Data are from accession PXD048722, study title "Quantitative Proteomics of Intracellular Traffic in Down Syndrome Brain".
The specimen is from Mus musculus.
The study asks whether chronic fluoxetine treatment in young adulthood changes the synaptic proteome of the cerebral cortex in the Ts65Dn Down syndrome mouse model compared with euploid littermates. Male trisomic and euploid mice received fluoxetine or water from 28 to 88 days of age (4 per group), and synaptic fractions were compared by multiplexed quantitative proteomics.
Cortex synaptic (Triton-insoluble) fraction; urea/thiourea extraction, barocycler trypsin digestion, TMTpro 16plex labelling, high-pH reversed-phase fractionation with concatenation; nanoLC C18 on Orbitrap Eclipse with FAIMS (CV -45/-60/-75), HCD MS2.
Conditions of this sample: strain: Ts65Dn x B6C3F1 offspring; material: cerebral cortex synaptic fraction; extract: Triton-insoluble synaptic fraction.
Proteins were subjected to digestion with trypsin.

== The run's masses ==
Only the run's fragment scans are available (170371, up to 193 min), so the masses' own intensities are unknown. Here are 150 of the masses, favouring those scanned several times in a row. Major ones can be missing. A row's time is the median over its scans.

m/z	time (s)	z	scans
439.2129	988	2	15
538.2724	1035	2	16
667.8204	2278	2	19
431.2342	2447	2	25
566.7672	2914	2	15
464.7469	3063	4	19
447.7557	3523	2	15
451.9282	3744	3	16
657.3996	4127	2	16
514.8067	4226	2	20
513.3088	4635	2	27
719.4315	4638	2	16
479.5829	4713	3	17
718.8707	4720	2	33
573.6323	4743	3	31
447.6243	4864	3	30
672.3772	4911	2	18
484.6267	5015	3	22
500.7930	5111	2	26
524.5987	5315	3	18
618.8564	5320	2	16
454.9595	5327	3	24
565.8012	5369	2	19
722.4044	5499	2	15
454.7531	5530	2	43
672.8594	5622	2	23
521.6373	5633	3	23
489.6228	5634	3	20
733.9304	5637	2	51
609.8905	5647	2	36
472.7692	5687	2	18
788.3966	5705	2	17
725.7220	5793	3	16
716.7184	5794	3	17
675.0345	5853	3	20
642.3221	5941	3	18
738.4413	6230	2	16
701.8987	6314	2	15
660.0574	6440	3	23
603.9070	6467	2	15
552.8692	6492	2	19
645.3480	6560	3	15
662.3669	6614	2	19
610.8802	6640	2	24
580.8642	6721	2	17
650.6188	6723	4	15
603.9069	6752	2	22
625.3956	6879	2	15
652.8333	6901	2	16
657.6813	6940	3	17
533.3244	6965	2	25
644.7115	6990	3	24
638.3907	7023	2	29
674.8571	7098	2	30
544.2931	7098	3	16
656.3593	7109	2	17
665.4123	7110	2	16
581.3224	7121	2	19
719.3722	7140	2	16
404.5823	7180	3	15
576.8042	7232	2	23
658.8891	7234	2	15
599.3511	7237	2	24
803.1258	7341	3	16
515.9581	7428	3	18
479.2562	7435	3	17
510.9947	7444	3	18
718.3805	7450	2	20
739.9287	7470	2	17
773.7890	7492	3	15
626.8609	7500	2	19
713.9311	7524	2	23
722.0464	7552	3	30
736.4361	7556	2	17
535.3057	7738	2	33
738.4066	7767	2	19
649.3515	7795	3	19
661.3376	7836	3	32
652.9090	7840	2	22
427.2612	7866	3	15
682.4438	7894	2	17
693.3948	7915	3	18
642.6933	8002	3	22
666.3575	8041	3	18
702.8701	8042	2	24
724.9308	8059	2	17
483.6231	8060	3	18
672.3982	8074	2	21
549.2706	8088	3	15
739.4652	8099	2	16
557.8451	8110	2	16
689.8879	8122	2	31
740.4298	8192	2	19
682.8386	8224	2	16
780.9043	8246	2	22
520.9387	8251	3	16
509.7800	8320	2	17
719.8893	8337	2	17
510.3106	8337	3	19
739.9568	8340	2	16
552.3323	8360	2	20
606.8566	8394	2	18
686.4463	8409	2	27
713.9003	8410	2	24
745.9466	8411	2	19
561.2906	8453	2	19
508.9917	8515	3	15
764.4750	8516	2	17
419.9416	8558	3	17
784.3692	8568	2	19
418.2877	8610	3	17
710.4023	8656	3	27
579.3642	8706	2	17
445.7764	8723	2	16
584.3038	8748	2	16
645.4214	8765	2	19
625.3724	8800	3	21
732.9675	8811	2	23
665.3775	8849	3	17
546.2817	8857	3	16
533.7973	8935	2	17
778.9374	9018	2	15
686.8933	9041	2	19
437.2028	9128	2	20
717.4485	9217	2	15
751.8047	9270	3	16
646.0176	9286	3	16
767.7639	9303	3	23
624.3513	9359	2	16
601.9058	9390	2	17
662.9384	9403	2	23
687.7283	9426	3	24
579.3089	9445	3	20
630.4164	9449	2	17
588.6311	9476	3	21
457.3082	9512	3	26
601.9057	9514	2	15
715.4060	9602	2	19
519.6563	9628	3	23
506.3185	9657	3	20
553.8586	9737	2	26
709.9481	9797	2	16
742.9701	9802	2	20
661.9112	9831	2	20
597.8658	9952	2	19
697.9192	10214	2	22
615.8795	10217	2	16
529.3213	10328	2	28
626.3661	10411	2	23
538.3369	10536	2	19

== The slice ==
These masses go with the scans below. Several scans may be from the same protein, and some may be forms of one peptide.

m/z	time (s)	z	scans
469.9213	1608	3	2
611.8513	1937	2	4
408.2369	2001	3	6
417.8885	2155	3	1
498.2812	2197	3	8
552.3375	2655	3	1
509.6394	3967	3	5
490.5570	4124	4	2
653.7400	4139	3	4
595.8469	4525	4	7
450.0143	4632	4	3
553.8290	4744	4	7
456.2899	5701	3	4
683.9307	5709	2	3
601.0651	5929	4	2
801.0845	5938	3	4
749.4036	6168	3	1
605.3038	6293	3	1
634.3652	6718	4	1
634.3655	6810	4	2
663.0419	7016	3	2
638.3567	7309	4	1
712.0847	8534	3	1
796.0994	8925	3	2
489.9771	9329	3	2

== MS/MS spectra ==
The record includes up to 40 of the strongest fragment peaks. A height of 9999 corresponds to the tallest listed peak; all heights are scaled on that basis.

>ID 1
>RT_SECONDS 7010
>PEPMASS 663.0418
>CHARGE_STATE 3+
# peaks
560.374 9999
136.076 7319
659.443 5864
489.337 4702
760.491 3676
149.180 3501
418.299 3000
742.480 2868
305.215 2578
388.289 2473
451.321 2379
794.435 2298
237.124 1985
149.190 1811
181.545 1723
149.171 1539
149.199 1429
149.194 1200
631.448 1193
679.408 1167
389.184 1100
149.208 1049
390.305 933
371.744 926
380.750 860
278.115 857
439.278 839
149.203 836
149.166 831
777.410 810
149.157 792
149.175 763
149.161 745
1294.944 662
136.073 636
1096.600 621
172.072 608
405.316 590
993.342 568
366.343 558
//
Fragment annotation: immonium Y (136.076), int. NG (172.072), int. YN (278.115), intact tag (305.215), a1 (390.305), b1 (418.299), y1 (451.321), b2 (489.337), b3 (560.374), a4 (631.448), b4 (659.443), y3 (679.408), b5-H2O (742.480), b5 (760.491), y4-NH3 (777.410), y4 (794.435)
First choice: [TMTpro]-LAAVTYNGVDNNK[TMTpro]
Assignment confidence: near certain, 99%
Protein: Septin-7 (Septin7, O55131)

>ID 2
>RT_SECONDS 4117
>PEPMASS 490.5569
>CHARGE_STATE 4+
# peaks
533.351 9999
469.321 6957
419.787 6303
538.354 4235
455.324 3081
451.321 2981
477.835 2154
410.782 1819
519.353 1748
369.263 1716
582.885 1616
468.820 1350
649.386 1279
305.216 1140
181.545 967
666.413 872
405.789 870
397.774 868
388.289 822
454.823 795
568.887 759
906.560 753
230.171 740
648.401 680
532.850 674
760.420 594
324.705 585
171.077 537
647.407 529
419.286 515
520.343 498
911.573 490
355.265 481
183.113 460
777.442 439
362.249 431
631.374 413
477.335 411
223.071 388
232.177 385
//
Fragment annotation: intact tag (305.216), y3-H2O(2+) (324.705), b1(2+) (369.263), b2-H2O(2+) (410.782), b2(2+) (419.787), y1 (451.321), b3(2+) (469.321), y2-H2O (520.343), b4(2+) (533.351), y2 (538.354), b5(2+) (582.885), b6(2+) (647.407), y3-H2O (648.401), y3-NH3 (649.386), y3 (666.413), y4-H2O (777.442)
First choice: [TMTpro]-K[TMTpro]TVQVEQSK[TMTpro]
Assignment confidence: near certain, 99%
Protein: Septin-7 (Septin7, O55131)

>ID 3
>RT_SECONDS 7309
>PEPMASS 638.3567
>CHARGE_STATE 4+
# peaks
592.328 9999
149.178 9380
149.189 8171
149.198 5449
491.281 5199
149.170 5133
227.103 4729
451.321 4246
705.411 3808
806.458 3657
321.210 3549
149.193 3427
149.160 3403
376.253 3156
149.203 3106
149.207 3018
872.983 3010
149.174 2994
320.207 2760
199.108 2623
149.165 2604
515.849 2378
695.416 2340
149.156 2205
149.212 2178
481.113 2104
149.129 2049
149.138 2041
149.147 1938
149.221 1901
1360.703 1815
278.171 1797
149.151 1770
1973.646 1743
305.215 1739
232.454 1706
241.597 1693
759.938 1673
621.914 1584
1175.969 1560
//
Fragment annotation: intact tag (305.215), b1 (376.253), y1 (451.321), b2 (491.281), y3(2+) (515.849), b3 (592.328), y6(2+) (695.416), b4 (705.411), y7(2+) (759.938), b5 (806.458), y9(2+) (872.983)
First choice: [TMTpro]-ADTLTPEECQQFK[TMTpro]K[TMTpro]
Assignment confidence: near certain, 99%
Protein: Septin-7 (Septin7, O55131)

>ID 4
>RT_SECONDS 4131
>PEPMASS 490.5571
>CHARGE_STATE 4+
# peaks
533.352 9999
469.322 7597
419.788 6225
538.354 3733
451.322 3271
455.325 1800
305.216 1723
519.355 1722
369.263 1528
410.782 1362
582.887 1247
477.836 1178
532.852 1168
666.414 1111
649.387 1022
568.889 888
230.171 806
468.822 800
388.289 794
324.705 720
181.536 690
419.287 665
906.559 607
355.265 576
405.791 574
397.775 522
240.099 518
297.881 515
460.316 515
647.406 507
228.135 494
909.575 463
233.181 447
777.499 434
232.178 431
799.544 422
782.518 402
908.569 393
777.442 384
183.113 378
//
The same precursor as scan 2 and at about the same time. The peaks in common include scan 2's b2(2+), b3(2+), b4(2+), b5(2+), b6(2+), y1, y2 and y3.
Fragment annotation: int. VQ (228.135), intact tag (305.216), y3-H2O(2+) (324.705), b1(2+) (369.263), b2-H2O(2+) (410.782), b2(2+) (419.788), y1 (451.322), b3-H2O(2+) (460.316), b3(2+) (469.322), b4(2+) (533.352), y2 (538.354), b5(2+) (582.887), b6(2+) (647.406), y3-NH3 (649.387), y3 (666.414), y4-H2O (777.442)
First choice: [TMTpro]-K[TMTpro]TVQVEQSK[TMTpro]
Assignment confidence: near certain, 99%
Protein: Septin-7 (Septin7, O55131)

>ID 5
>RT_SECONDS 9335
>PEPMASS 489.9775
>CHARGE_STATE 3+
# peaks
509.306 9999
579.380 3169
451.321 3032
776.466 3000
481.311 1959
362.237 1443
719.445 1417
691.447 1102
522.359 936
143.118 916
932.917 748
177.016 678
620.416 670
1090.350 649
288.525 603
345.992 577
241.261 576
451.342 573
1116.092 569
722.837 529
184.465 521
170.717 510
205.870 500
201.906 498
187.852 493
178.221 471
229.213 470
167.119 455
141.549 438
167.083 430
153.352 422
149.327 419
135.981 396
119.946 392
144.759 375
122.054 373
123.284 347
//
Fragment annotation: b1 (362.237), y1 (451.321), a2 (481.311), b2 (509.306), y2 (522.359), y3 (579.380), a4 (691.447), b4 (719.445), b5 (776.466)
First choice: [TMTpro]-GFPLGLGAK[TMTpro]
Assignment confidence: near certain, 99%
Protein: SLAIN motif-containing protein 2 (Slain2, Q8CI08)

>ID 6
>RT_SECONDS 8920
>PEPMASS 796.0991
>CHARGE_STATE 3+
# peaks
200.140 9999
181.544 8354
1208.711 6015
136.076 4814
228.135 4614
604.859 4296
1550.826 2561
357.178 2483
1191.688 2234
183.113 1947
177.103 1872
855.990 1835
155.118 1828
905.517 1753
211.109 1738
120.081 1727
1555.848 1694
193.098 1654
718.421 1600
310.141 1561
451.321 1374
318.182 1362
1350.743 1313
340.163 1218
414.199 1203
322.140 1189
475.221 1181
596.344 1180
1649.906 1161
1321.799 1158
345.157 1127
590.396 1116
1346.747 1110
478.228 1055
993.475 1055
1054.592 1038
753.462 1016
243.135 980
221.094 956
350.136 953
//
Fragment annotation: immonium F (120.081), immonium Y (136.076), int. GY-CO (193.098), a2 (200.140), b2-NH3 (211.109), int. GY (221.094), b2 (228.135), int. LE (243.135), int. PNQ (340.163), int. EGY (350.136), b3 (357.178), b4 (414.199), y1 (451.321), y2-NH3 (590.396), y7-NH3(2+) (596.344), y7(2+) (604.859), y9(2+) (718.421), y3-NH3 (753.462), y12(2+) (855.990), y13(2+) (905.517), y7-NH3 (1191.688), y7 (1208.711), y8 (1321.799)
First choice: NLEGYVGFANLPNQVYRK[TMTpro]
Assignment confidence: near certain, 99%
Protein: Septin-7 (Septin7, O55131)

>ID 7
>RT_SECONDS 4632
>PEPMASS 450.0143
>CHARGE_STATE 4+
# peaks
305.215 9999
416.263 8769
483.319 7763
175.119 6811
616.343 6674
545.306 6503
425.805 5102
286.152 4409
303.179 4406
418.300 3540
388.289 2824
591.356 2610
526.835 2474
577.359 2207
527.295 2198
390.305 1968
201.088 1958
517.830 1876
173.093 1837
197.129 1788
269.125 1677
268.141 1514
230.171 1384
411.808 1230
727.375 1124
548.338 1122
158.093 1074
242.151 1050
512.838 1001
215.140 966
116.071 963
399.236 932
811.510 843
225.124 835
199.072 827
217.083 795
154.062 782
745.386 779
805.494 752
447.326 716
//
Fragment annotation: y1-NH3 (158.093), int. EA-CO (173.093), y1 (175.119), int. SE-H2O (199.072), int. EA (201.088), int. SE (217.083), int. LQ (242.151), y2-NH3 (286.152), y2 (303.179), intact tag (305.215), a1 (390.305), y3-NH3 (399.236), y3 (416.263), b1 (418.300), b2(2+) (425.805), b3(2+) (483.319), b4-H2O(2+) (517.830), b4(2+) (526.835), y4-H2O (527.295), y4 (545.306), int. K[TMTpro]D (548.338), b5(2+) (591.356), y5 (616.343), y6-H2O (727.375), y6 (745.386)
First choice: [TMTpro]-LK[TMTpro]DSEAELQR
Assignment confidence: near certain, 99%
Protein: Septin-7 (Septin7, O55131)

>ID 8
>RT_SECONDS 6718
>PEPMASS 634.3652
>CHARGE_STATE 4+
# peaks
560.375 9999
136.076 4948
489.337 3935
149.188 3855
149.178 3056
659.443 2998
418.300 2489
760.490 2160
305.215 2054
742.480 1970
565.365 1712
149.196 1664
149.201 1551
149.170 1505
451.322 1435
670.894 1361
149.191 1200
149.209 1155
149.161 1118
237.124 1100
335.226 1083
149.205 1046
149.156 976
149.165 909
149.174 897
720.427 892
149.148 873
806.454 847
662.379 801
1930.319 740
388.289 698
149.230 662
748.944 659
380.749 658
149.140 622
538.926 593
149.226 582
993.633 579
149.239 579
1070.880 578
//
Against scan 1, this peptide measures about 547.33 Da heavier. Shared peaks include that scan's b1, b2, b3, b4, b5 and y1.
Fragment annotation: immonium Y (136.076), intact tag (305.215), b1 (418.300), y1 (451.322), b2 (489.337), b3 (560.375), y2 (565.365), b4 (659.443), y6-NH3(2+) (662.379), y6(2+) (670.894), y7(2+) (720.427), b5-H2O (742.480), y8(2+) (748.944), b5 (760.490), y9(2+) (806.454)
First choice: [TMTpro]-LAAVTYN[Deamidated]GVDNNK[TMTpro]NK[TMTpro]
Assignment confidence: very likely, 90%
Protein: Septin-7 (Septin7, O55131)

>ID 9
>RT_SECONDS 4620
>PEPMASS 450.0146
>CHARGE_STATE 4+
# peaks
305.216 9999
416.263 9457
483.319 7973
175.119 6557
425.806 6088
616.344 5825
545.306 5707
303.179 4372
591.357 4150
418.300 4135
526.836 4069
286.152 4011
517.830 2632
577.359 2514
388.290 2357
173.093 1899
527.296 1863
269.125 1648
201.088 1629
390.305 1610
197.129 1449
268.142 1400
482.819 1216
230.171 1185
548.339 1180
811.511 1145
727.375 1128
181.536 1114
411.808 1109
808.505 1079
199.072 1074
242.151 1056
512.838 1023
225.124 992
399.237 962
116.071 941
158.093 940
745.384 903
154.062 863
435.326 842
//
The same precursor as scan 7 and at about the same time. Recurring here: that scan's b4(2+), b5(2+), y1, y2, y3, y4, y5 and y6.
Fragment annotation: y1-NH3 (158.093), int. EA-CO (173.093), y1 (175.119), int. EA (201.088), int. LQ (242.151), y2-NH3 (286.152), y2 (303.179), intact tag (305.216), a1 (390.305), y3-NH3 (399.237), y3 (416.263), b1 (418.300), b2(2+) (425.806), b3(2+) (483.319), b4-H2O(2+) (517.830), b4(2+) (526.836), y4-H2O (527.296), y4 (545.306), int. K[TMTpro]D (548.339), b5(2+) (591.357), y5 (616.344), y6-H2O (727.375), y6 (745.384)
First choice: [TMTpro]-LK[TMTpro]DSEAELQR
Assignment confidence: near certain, 99%
Protein: Septin-7 (Septin7, O55131)

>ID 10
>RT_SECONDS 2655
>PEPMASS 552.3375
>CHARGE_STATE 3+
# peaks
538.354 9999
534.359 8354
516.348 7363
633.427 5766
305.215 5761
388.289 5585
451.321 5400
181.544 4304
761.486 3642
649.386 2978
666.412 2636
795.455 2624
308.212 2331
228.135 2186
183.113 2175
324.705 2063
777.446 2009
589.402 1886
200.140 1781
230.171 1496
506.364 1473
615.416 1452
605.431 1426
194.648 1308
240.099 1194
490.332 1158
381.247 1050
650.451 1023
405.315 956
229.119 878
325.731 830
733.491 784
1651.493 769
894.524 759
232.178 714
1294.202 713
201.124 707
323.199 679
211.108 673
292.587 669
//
Compared with scan 2, this peptide measures about 304.21 Da lighter. Shared peaks include scan 2's y1, y2 and y3. Moved by the same mass, divided by the ion's charge: scan 2's b4(2+) to 381.247.
Fragment annotation: int. TV-H2O (183.113), int. VQ-CO (200.140), int. TV (201.124), int. VE-H2O (211.108), int. VQ (228.135), int. VE (229.119), intact tag (305.215), b3-H2O(2+) (308.212), y3-H2O(2+) (324.705), b4(2+) (381.247), a1 (405.315), y1 (451.321), a2 (506.364), b2-H2O (516.348), b2 (534.359), y2 (538.354), a3 (605.431), b3-H2O (615.416), b3 (633.427), y3-NH3 (649.386), y3 (666.412), a4 (733.491), b4 (761.486), y4-H2O (777.446), y4 (795.455), y5 (894.524)
First choice: K[TMTpro]TVQVEQSK[TMTpro]
Assignment confidence: near certain, 98%
Protein: Septin-7 (Septin7, O55131)

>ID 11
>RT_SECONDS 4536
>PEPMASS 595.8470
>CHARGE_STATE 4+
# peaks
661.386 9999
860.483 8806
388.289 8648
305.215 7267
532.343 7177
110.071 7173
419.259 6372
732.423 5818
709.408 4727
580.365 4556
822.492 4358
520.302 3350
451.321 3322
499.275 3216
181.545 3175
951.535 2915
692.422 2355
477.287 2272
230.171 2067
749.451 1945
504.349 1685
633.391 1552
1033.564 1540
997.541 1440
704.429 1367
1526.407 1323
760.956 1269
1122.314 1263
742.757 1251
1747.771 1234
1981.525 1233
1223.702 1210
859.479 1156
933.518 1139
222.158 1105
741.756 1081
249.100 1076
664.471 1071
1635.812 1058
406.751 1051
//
Fragment annotation: immonium H (110.071), intact tag (305.215), b1 (419.259), y1 (451.321), b7(3+) (477.287), b6(2+) (499.275), a2 (504.349), b8(3+) (520.302), b2 (532.343), y2 (580.365), a3 (633.391), b3 (661.386), y6(2+) (692.422), a4 (704.429), y3 (709.408), b4 (732.423), y7(2+) (760.956), y4 (822.492), b5 (860.483), y5-H2O (933.518), y5 (951.535), b6 (997.541)
First choice: [TMTpro]-NLEAQHK[TMTpro]ELEEK[TMTpro]
Assignment confidence: near certain, 99%
Protein: Septin-7 (Septin7, O55131)

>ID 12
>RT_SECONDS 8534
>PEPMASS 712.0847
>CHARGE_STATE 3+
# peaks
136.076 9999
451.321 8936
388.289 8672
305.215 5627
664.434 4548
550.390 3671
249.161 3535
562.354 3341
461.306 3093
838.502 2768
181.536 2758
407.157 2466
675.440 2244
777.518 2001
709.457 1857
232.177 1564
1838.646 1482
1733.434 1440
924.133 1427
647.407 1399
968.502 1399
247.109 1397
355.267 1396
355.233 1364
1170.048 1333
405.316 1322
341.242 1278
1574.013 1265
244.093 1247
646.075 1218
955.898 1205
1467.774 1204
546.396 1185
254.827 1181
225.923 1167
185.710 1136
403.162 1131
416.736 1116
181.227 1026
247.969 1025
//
Fragment annotation: no ion series assigned
First choice: no reliable match

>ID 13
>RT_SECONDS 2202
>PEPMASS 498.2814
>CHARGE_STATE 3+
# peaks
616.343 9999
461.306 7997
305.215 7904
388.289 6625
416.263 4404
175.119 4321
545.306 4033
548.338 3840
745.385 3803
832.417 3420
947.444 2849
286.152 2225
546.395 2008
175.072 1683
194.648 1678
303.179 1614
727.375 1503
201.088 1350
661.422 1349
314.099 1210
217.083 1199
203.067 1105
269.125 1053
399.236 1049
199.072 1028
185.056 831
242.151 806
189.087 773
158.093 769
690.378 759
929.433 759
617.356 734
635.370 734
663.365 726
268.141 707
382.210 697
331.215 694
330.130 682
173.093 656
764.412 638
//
Relative to scan 7, the neutral mass is about 304.21 Da lighter. Shared peaks include scan 7's y1, y2, y3, y4, y5 and y6. Moved by the same mass, divided by the ion's charge: that scan's b3(2+) to 331.215.
Fragment annotation: y1-NH3 (158.093), int. EA-CO (173.093), int. DS-CO (175.072), y1 (175.119), int. DS-H2O (185.056), int. SE-CO (189.087), int. SE-H2O (199.072), int. EA (201.088), int. DS (203.067), int. SE (217.083), int. LQ (242.151), y2-NH3 (286.152), y2 (303.179), intact tag (305.215), int. EAE (330.130), b3(2+) (331.215), y3-NH3 (399.236), y3 (416.263), y4 (545.306), b2 (546.395), int. K[TMTpro]D (548.338), y5 (616.343), int. K[TMTpro]DS-H2O (617.356), int. K[TMTpro]DS (635.370), b3 (661.422), y9(2+) (690.378), y6-H2O (727.375), y6 (745.385), int. K[TMTpro]DSE (764.412), y7 (832.417), y8-H2O (929.433), y8 (947.444)
First choice: LK[TMTpro]DSEAELQR
Assignment confidence: near certain, 99%
Protein: Septin-7 (Septin7, O55131)

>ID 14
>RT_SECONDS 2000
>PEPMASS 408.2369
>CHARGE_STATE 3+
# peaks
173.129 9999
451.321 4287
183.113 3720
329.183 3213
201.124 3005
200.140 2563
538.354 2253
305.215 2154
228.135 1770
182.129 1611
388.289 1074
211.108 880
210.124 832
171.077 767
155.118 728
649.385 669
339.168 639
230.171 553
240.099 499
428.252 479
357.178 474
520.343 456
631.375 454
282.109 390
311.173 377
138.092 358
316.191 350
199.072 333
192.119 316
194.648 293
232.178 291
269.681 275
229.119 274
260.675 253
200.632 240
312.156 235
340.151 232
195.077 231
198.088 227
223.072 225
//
Relative to scan 10, the neutral mass is about 432.30 Da lighter. Shared peaks include that scan's y1 and y2. Moved by the same mass: scan 10's b3 to 201.124 (b2 here), b4 to 329.183 (b3 here).
Fragment annotation: a2 (173.129), b2-H2O (183.113), int. VQ-CO (200.140), b2 (201.124), int. VE-H2O (211.108), int. VQ (228.135), int. VE (229.119), y2-H2O(2+) (260.675), y2(2+) (269.681), intact tag (305.215), b3-H2O (311.173), b3-NH3 (312.156), b3 (329.183), int. QVE-H2O (339.168), int. QVE (357.178), b4 (428.252), y1 (451.321), y2-H2O (520.343), y2 (538.354), y3-NH3 (649.385)
First choice: TVQVEQSK[TMTpro]
Assignment confidence: near certain, 98%
Protein: Septin-7 (Septin7, O55131)

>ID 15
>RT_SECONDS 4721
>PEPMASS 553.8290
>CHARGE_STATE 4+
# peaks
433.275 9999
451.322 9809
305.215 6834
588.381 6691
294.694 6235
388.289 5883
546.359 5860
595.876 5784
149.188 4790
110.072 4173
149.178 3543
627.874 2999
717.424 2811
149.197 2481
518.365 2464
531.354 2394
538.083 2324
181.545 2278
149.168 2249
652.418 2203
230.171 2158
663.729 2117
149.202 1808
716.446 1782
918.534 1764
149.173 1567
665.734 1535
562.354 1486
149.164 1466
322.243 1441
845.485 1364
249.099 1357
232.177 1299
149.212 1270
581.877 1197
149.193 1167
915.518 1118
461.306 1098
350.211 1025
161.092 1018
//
Fragment annotation: immonium H (110.072), y2(2+) (294.694), intact tag (305.215), y3-H2O(2+) (350.211), b1 (433.275), y1 (451.322), a2 (518.365), b2 (546.359), int. K[TMTpro]E (562.354), y2 (588.381), b5(2+) (627.874), y3 (717.424), y4 (845.485)
First choice: [TMTpro]-QIM[Oxidation]K[TMTpro]EIQEHK[TMTpro]
Assignment confidence: near certain, 99%
Protein: Septin-7 (Septin7, O55131)

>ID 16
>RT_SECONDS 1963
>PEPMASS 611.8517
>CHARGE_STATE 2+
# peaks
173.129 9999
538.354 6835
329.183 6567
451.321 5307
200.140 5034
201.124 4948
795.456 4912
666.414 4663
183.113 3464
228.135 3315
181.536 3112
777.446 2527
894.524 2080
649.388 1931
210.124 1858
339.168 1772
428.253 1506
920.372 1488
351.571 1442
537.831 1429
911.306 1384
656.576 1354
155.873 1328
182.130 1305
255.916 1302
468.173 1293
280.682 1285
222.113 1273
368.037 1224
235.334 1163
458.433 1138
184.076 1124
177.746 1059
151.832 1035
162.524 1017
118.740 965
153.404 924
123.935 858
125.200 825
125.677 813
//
Same neutral mass as scan 14, in a different charge state. Shared peaks include that scan's b2, b3, b4, y1 and y2.
Fragment annotation: a2 (173.129), b2-H2O (183.113), int. VQ-CO (200.140), b2 (201.124), int. VQ (228.135), b3 (329.183), b4 (428.253), y1 (451.321), y2 (538.354), y3-NH3 (649.388), y3 (666.414), y4-H2O (777.446), y4 (795.456), y5 (894.524)
First choice: TVQVEQSK[TMTpro]
Assignment confidence: near certain, 99%
Protein: Septin-7 (Septin7, O55131)

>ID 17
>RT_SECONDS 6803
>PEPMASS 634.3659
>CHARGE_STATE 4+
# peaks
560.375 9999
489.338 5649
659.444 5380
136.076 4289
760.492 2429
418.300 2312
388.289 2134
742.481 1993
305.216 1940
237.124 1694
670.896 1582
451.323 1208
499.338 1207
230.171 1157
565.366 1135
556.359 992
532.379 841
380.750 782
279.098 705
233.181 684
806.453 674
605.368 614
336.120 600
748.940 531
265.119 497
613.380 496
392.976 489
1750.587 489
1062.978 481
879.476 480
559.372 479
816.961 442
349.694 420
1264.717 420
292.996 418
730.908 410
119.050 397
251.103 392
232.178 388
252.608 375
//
Same precursor as scan 8. Shared peaks include that scan's b3, b4, b5, y1, y2, y6(2+), y8(2+) and y9(2+).
Fragment annotation: immonium Y (136.076), int. TY-CO (237.124), int. YN[Deamidated]-CO (251.103), int. TY (265.119), int. YN[Deamidated] (279.098), intact tag (305.216), int. YN[Deamidated]G (336.120), b1 (418.300), y1 (451.323), b2 (489.338), y3(2+) (499.338), a3 (532.379), y4(2+) (556.359), b3 (560.375), y2 (565.366), y5(2+) (613.380), b4 (659.444), y6(2+) (670.896), b5-H2O (742.481), y8(2+) (748.940), b5 (760.492), y9(2+) (806.453), y10-NH3(2+) (879.476)
First choice: [TMTpro]-LAAVTYN[Deamidated]GVDNNK[TMTpro]NK[TMTpro]
Assignment confidence: very likely, 90%
Protein: Septin-7 (Septin7, O55131)

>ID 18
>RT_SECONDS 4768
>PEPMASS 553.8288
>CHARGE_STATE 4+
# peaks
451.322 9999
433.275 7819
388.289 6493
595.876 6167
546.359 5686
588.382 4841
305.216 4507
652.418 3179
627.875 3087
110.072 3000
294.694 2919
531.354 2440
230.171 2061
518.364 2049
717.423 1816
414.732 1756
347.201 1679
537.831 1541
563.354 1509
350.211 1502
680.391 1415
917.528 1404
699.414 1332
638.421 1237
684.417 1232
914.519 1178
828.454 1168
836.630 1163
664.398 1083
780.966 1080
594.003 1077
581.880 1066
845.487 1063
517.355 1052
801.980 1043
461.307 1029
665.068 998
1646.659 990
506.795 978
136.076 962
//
The same precursor as scan 15. Recurring here: that scan's b1, b2, b5(2+), y1, y2, y2(2+), y3 and y4.
Fragment annotation: immonium H (110.072), y2(2+) (294.694), intact tag (305.216), y3-H2O(2+) (350.211), y4-NH3(2+) (414.732), b1 (433.275), y1 (451.322), a2 (518.364), p-CH4SO(4+) (537.831), b2 (546.359), b4(2+) (563.354), y2 (588.382), b5(2+) (627.875), b6(2+) (684.417), y3-H2O (699.414), y3 (717.423), y4-NH3 (828.454), y4 (845.487)
First choice: [TMTpro]-QIM[Oxidation]K[TMTpro]EIQEHK[TMTpro]
Assignment confidence: near certain, 99%
Protein: Septin-7 (Septin7, O55131)

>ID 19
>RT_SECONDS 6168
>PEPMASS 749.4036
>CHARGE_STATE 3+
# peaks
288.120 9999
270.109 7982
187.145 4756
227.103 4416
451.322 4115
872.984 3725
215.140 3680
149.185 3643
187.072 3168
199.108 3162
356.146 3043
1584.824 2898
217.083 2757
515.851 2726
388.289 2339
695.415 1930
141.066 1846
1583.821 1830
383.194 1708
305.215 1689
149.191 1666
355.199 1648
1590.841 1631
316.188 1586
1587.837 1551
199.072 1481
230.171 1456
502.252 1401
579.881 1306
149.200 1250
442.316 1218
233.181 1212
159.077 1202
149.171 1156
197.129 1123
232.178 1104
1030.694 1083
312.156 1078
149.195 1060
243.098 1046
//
Compared with scan 3, the neutral mass is about 304.21 Da lighter. Recurring here: that scan's y1, y3(2+), y6(2+) and y9(2+). Shifted by that mass: scan 3's b2 to 187.072, b3 to 288.120, b5 to 502.252.
Fragment annotation: a2 (159.077), b2 (187.072), int. TL-CO (187.145), int. TL-H2O (197.129), int. DT-H2O (199.072), int. TP (199.108), int. TL (215.140), int. DT (217.083), int. PE (227.103), b3-H2O (270.109), b3 (288.120), intact tag (305.215), int. TLT (316.188), int. PEE (356.146), b4-H2O (383.194), y2(2+) (442.316), y1 (451.322), b5 (502.252), y3(2+) (515.851), y4(2+) (579.881), y6(2+) (695.415), y9(2+) (872.984), y3 (1030.694)
First choice: ADTLTPEECQQFK[TMTpro]K[TMTpro]
Assignment confidence: near certain, 99%
Protein: Septin-7 (Septin7, O55131)

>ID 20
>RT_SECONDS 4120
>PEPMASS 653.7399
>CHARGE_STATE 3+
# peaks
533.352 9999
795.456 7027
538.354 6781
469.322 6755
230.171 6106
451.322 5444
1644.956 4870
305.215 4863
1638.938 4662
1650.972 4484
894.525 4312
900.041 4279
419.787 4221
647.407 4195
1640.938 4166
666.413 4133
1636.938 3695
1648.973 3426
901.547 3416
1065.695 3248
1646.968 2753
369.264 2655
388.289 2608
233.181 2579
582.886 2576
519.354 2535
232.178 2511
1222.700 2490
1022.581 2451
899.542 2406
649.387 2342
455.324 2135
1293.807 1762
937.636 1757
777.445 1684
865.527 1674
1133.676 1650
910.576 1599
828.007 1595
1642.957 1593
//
Same neutral mass as scan 2, at another charge and at about the same time. Recurring here: scan 2's b2(2+), b3(2+), b4(2+), b5(2+), b6(2+), y1, y2 and y3.
Fragment annotation: intact tag (305.215), b1(2+) (369.264), b2(2+) (419.787), y1 (451.322), b3(2+) (469.322), b4(2+) (533.352), y2 (538.354), b5(2+) (582.886), b6(2+) (647.407), y3-NH3 (649.387), y3 (666.413), y4-H2O (777.445), y4 (795.456), y5 (894.525), b3 (937.636), y6 (1022.581), b4 (1065.695), y8 (1222.700), b6 (1293.807)
First choice: [TMTpro]-K[TMTpro]TVQVEQSK[TMTpro]
Assignment confidence: near certain, 99%
Protein: Septin-7 (Septin7, O55131)

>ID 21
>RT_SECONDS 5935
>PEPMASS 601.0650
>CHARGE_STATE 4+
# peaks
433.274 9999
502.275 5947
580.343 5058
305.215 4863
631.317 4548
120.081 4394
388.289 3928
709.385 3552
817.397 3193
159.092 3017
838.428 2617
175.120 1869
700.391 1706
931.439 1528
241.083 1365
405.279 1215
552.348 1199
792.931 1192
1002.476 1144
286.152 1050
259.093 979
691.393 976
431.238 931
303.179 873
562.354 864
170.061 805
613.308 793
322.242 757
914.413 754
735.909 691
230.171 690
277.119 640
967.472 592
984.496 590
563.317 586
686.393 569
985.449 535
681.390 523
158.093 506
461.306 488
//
Fragment annotation: immonium F (120.081), y1-NH3 (158.093), immonium W (159.092), y1 (175.120), int. EE-H2O (241.083), int. EE (259.093), int. FE (277.119), y2-NH3 (286.152), y2 (303.179), intact tag (305.215), a1 (405.279), y3 (431.238), b1 (433.274), y4 (502.275), a2 (552.348), int. EK[TMTpro] (562.354), b2-NH3 (563.317), b2 (580.343), y5-H2O (613.308), y5 (631.317), a3 (681.390), int. EEK[TMTpro] (691.393), b6(2+) (700.391), b3 (709.385), b7(2+) (735.909), b8(2+) (792.931), y6 (817.397), b4 (838.428), y7-NH3 (914.413), y7 (931.439), b5 (967.472), y8-NH3 (985.449), y8 (1002.476)
First choice: [TMTpro]-QFEEEK[TMTpro]ANWEAQQR
Assignment confidence: near certain, 99%
Protein: Septin-7 (Septin7, O55131)

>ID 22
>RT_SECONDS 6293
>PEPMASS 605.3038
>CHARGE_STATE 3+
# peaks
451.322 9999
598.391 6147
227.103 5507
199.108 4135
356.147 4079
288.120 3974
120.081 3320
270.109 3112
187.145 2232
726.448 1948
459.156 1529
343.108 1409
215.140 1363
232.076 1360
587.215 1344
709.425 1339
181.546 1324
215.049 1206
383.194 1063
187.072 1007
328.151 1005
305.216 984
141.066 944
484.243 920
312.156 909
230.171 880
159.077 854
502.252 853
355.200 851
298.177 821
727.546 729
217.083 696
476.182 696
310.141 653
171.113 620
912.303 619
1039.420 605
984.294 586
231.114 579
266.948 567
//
Against scan 19, this peptide measures about 432.30 Da lighter. Shared peaks include that scan's b2, b3, b5 and y1. Shifted by that mass: scan 19's y3 to 598.391 (y2 here).
Fragment annotation: immonium F (120.081), a2 (159.077), int. TP-CO (171.113), b2 (187.072), int. TL-CO (187.145), int. TP (199.108), int. TL (215.140), int. DT (217.083), int. PE (227.103), int. CQ (232.076), b3-H2O (270.109), b3 (288.120), intact tag (305.216), int. TPE-H2O (310.141), int. TPE (328.151), int. PEE (356.147), b4-H2O (383.194), y1 (451.322), int. PEEC (459.156), b5-H2O (484.243), b5 (502.252), int. PEECQ (587.215), y2 (598.391), y3-NH3 (709.425), y3 (726.448)
First choice: ADTLTPEECQQFK[TMTpro]
Assignment confidence: near certain, 99%
Protein: Septin-7 (Septin7, O55131)

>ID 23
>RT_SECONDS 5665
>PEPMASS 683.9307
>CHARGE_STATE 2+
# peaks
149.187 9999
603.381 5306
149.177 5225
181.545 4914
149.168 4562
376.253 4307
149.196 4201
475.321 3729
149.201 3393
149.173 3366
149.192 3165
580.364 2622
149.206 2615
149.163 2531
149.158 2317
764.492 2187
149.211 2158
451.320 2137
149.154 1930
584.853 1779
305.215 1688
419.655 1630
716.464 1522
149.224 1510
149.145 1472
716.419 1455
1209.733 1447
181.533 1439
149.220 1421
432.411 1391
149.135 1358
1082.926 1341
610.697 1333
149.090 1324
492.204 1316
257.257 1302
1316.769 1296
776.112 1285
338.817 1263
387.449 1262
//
Fragment annotation: intact tag (305.215), b1 (376.253), y1 (451.320), b2 (475.321), y2 (580.364), b3 (603.381), b4 (716.464), y4 (764.492)
First choice: [TMTpro]-AVQLAEK[TMTpro]
Assignment confidence: near certain, 98%
Protein: Mannosyl-oligosaccharide 1,2-alpha-mannosidase IB (Man1a2, P39098)

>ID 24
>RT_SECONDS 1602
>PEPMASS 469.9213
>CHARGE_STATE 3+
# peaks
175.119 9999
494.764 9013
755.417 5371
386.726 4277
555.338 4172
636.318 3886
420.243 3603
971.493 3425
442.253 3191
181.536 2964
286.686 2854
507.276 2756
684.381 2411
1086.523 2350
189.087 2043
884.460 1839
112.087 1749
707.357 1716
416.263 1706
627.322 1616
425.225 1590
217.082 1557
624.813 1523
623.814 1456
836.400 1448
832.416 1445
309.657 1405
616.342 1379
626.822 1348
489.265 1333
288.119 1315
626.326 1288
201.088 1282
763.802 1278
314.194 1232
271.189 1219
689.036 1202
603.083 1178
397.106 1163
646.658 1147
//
Fragment annotation: immonium R-NH3 (112.087), y1 (175.119), int. SE-CO (189.087), int. EA (201.088), int. SE (217.082), y4(2+) (286.686), int. SEA (288.119), y2-NH3 (314.194), y6(2+) (386.726), b1 (420.243), y3-NH3 (442.253), b2-H2O (489.265), y8(2+) (494.764), b2 (507.276), y4-NH3 (555.338), b3 (636.318), y5-NH3 (684.381), b4 (707.357), y6-NH3 (755.417), b5 (836.400), y7-NH3 (884.460), y8-NH3 (971.493)
First choice: [TMTpro]-DSEAELQRR
Assignment confidence: near certain, 99%
Protein: Septin-7 (Septin7, O55131)

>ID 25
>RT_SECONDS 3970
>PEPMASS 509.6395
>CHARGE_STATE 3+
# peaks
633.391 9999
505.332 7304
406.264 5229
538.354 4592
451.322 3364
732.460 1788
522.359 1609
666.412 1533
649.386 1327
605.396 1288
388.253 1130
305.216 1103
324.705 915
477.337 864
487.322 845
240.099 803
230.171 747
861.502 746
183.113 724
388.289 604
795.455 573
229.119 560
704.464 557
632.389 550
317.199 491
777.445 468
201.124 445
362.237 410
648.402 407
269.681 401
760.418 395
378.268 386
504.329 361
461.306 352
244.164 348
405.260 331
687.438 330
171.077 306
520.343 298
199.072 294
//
Against scan 14, this peptide measures about 304.21 Da heavier. Recurring here: scan 14's y1, y2 and y2(2+). Shifted by that mass: scan 14's b2 to 505.332, b3 to 633.391, b4 to 732.460.
Fragment annotation: int. VE-CO (201.124), int. VE (229.119), y2(2+) (269.681), intact tag (305.216), y3-H2O(2+) (324.705), a1 (378.268), b1 (406.264), y1 (451.322), a2 (477.337), b2-H2O (487.322), b2 (505.332), y2-H2O (520.343), y2 (538.354), a3 (605.396), b3 (633.391), y3-H2O (648.402), y3-NH3 (649.386), y3 (666.412), a4 (704.464), b4 (732.460), y4-H2O (777.445), y4 (795.455), b5 (861.502)
First choice: [TMTpro]-TVQVEQSK[TMTpro]
Assignment confidence: near certain, 99%
Protein: Septin-7 (Septin7, O55131)

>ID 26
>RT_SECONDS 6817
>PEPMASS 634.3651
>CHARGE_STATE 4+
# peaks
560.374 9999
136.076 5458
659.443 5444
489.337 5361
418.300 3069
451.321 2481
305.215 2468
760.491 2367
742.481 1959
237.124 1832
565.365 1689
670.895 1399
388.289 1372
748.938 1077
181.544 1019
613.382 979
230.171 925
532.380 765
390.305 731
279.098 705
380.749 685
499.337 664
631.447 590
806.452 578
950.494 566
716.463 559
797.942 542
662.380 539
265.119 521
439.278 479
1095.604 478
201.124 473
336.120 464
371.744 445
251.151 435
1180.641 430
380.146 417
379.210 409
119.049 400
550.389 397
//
Same precursor as scan 8, but 2 min later. Shared peaks include scan 8's b3, b4, b5, y1, y2, y6(2+), y8(2+) and y9(2+).
Fragment annotation: immonium Y (136.076), int. VT (201.124), int. TY-CO (237.124), int. TY (265.119), int. YN[Deamidated] (279.098), intact tag (305.215), int. YN[Deamidated]G (336.120), int. TYN[Deamidated] (380.146), a1 (390.305), b1 (418.300), y1 (451.321), b2 (489.337), y3(2+) (499.337), a3 (532.380), b3 (560.374), y2 (565.365), y5(2+) (613.382), a4 (631.447), b4 (659.443), y6-NH3(2+) (662.380), y6(2+) (670.895), b5-H2O (742.481), y8(2+) (748.938), b5 (760.491), y9-NH3(2+) (797.942), y9(2+) (806.452), b8 (1095.604)
First choice: [TMTpro]-LAAVTYN[Deamidated]GVDNNK[TMTpro]NK[TMTpro]
Assignment confidence: near certain, 98%
Protein: Septin-7 (Septin7, O55131)

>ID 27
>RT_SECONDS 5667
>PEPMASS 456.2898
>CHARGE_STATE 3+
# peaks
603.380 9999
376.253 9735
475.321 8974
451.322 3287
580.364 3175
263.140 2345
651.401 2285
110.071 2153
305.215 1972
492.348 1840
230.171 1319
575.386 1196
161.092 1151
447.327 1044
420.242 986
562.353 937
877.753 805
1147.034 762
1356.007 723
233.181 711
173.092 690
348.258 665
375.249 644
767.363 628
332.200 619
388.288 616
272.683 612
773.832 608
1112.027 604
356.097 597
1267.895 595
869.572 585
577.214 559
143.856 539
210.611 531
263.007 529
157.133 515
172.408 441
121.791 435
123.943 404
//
Same neutral mass as scan 23, in a different charge state and at about the same time. Recurring here: scan 23's b1, b2, b3, y1 and y2.
Fragment annotation: intact tag (305.215), a1 (348.258), b1 (376.253), a2 (447.327), y1 (451.322), b2 (475.321), y2-H2O (562.353), a3 (575.386), y2 (580.364), b3 (603.380), y3 (651.401)
First choice: [TMTpro]-AVQLAEK[TMTpro]
Assignment confidence: near certain, 98%
Protein: Mannosyl-oligosaccharide 1,2-alpha-mannosidase IB (Man1a2, P39098)

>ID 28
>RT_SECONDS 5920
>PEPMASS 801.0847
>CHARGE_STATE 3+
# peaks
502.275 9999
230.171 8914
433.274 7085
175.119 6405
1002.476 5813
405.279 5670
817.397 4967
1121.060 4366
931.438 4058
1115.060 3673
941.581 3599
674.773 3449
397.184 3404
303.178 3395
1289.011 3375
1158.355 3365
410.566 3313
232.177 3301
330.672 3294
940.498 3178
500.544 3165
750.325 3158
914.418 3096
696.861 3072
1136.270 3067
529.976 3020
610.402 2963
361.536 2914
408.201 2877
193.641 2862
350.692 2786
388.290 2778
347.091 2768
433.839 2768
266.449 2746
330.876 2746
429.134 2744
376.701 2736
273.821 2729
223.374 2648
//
Same neutral mass as scan 21, at another charge and at about the same time. Recurring here: scan 21's b1, y1, y2, y4, y6, y7 and y8.
Fragment annotation: y1 (175.119), y2 (303.178), a1 (405.279), b1 (433.274), y4 (502.275), y6 (817.397), y7-NH3 (914.418), y7 (931.438), y8 (1002.476)
First choice: [TMTpro]-QFEEEK[TMTpro]ANWEAQQR
Assignment confidence: near certain, 99%
Protein: Septin-7 (Septin7, O55131)

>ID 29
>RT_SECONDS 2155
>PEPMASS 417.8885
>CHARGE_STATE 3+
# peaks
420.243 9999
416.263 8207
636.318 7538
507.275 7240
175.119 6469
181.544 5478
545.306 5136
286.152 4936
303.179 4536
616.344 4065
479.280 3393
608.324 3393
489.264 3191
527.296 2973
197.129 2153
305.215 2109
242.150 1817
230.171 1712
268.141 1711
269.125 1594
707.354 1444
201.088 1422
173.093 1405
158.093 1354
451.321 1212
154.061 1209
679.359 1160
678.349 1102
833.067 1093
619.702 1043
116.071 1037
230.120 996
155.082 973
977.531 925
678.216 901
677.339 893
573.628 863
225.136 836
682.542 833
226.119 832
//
Compared with scan 24, this peptide measures about 156.10 Da lighter. The peaks in common include that scan's b1, b2, b3, b4 and y1.
Fragment annotation: y1-NH3 (158.093), int. EA-CO (173.093), y1 (175.119), int. EA (201.088), int. LQ (242.150), y2-NH3 (286.152), y2 (303.179), intact tag (305.215), y3 (416.263), b1 (420.243), a2 (479.280), b2-H2O (489.264), b2 (507.275), y4-H2O (527.296), y4 (545.306), a3 (608.324), y5 (616.344), b3 (636.318), a4 (679.359), b4 (707.354)
First choice: [TMTpro]-DSEAELQR
Assignment confidence: near certain, 99%
Protein: Septin-7 (Septin7, O55131)

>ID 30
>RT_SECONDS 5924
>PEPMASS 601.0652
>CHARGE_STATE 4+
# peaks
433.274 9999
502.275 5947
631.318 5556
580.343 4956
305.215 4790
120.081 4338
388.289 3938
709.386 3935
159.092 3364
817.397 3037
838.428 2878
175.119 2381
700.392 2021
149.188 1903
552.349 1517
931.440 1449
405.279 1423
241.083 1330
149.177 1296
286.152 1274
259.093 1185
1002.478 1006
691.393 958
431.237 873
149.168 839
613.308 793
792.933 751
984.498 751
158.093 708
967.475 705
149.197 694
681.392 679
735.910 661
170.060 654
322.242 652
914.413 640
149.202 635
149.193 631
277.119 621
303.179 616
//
Same neutral mass as scan 28, in a different charge state and at about the same time. Recurring here: that scan's b1, y1, y2, y4, y6, y7 and y8.
Fragment annotation: immonium F (120.081), y1-NH3 (158.093), immonium W (159.092), y1 (175.119), int. EE-H2O (241.083), int. EE (259.093), int. FE (277.119), y2-NH3 (286.152), y2 (303.179), intact tag (305.215), a1 (405.279), y3 (431.237), b1 (433.274), y4 (502.275), a2 (552.349), b2 (580.343), y5-H2O (613.308), y5 (631.318), a3 (681.392), b6-H2O(2+) (691.393), b6(2+) (700.392), b3 (709.386), b7(2+) (735.910), b8(2+) (792.933), y6 (817.397), b4 (838.428), y7-NH3 (914.413), y7 (931.440), b5 (967.475), y8 (1002.478)
First choice: [TMTpro]-QFEEEK[TMTpro]ANWEAQQR
Assignment confidence: near certain, 99%
Protein: Septin-7 (Septin7, O55131)

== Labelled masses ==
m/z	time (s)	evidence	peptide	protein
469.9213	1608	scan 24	[TMTpro]-DSEAELQRR	Septin7
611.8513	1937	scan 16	TVQVEQSK[TMTpro]	Septin7
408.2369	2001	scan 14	TVQVEQSK[TMTpro]	Septin7
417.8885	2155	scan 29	[TMTpro]-DSEAELQR	Septin7
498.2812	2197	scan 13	LK[TMTpro]DSEAELQR	Septin7
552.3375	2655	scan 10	K[TMTpro]TVQVEQSK[TMTpro]	Septin7
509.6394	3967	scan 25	[TMTpro]-TVQVEQSK[TMTpro]	Septin7
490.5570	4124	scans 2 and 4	[TMTpro]-K[TMTpro]TVQVEQSK[TMTpro]	Septin7
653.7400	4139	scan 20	[TMTpro]-K[TMTpro]TVQVEQSK[TMTpro]	Septin7
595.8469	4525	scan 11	[TMTpro]-NLEAQHK[TMTpro]ELEEK[TMTpro]	Septin7
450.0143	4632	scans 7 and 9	[TMTpro]-LK[TMTpro]DSEAELQR	Septin7
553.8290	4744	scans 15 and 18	[TMTpro]-QIM[Oxidation]K[TMTpro]EIQEHK[TMTpro]	Septin7
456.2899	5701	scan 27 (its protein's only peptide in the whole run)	[TMTpro]-AVQLAEK[TMTpro]	Man1a2 (rests on one peptide)
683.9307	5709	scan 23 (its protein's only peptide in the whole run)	[TMTpro]-AVQLAEK[TMTpro]	Man1a2 (rests on one peptide)
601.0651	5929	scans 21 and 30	[TMTpro]-QFEEEK[TMTpro]ANWEAQQR	Septin7
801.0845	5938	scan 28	[TMTpro]-QFEEEK[TMTpro]ANWEAQQR	Septin7
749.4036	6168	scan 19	ADTLTPEECQQFK[TMTpro]K[TMTpro]	Septin7
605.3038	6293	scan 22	ADTLTPEECQQFK[TMTpro]	Septin7
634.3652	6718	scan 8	[TMTpro]-LAAVTYN[Deamidated]GVDNNK[TMTpro]NK[TMTpro]	Septin7
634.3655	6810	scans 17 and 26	[TMTpro]-LAAVTYN[Deamidated]GVDNNK[TMTpro]NK[TMTpro]	Septin7
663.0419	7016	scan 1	[TMTpro]-LAAVTYNGVDNNK[TMTpro]	Septin7
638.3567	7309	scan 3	[TMTpro]-ADTLTPEECQQFK[TMTpro]K[TMTpro]	Septin7
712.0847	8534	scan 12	unlabelled	-
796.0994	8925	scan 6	NLEGYVGFANLPNQVYRK[TMTpro]	Septin7
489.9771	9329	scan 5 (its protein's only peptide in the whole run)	[TMTpro]-GFPLGLGAK[TMTpro]	Slain2 (rests on one peptide)

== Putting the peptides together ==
- Scans 1, 2, 3, 4, 6, 7, 8, 9, 10, 11, 13, 14, 15, 16, 17, 18, 19, 20, 21, 22, 24, 25, 26, 28, 29 and 30: 13 peptides of Septin-7 (Septin7, O55131). These scans cover residues 25-42, 88-96, 195-218, 313-327, 371-381, 388-399 and 402-415 of its 436 residues.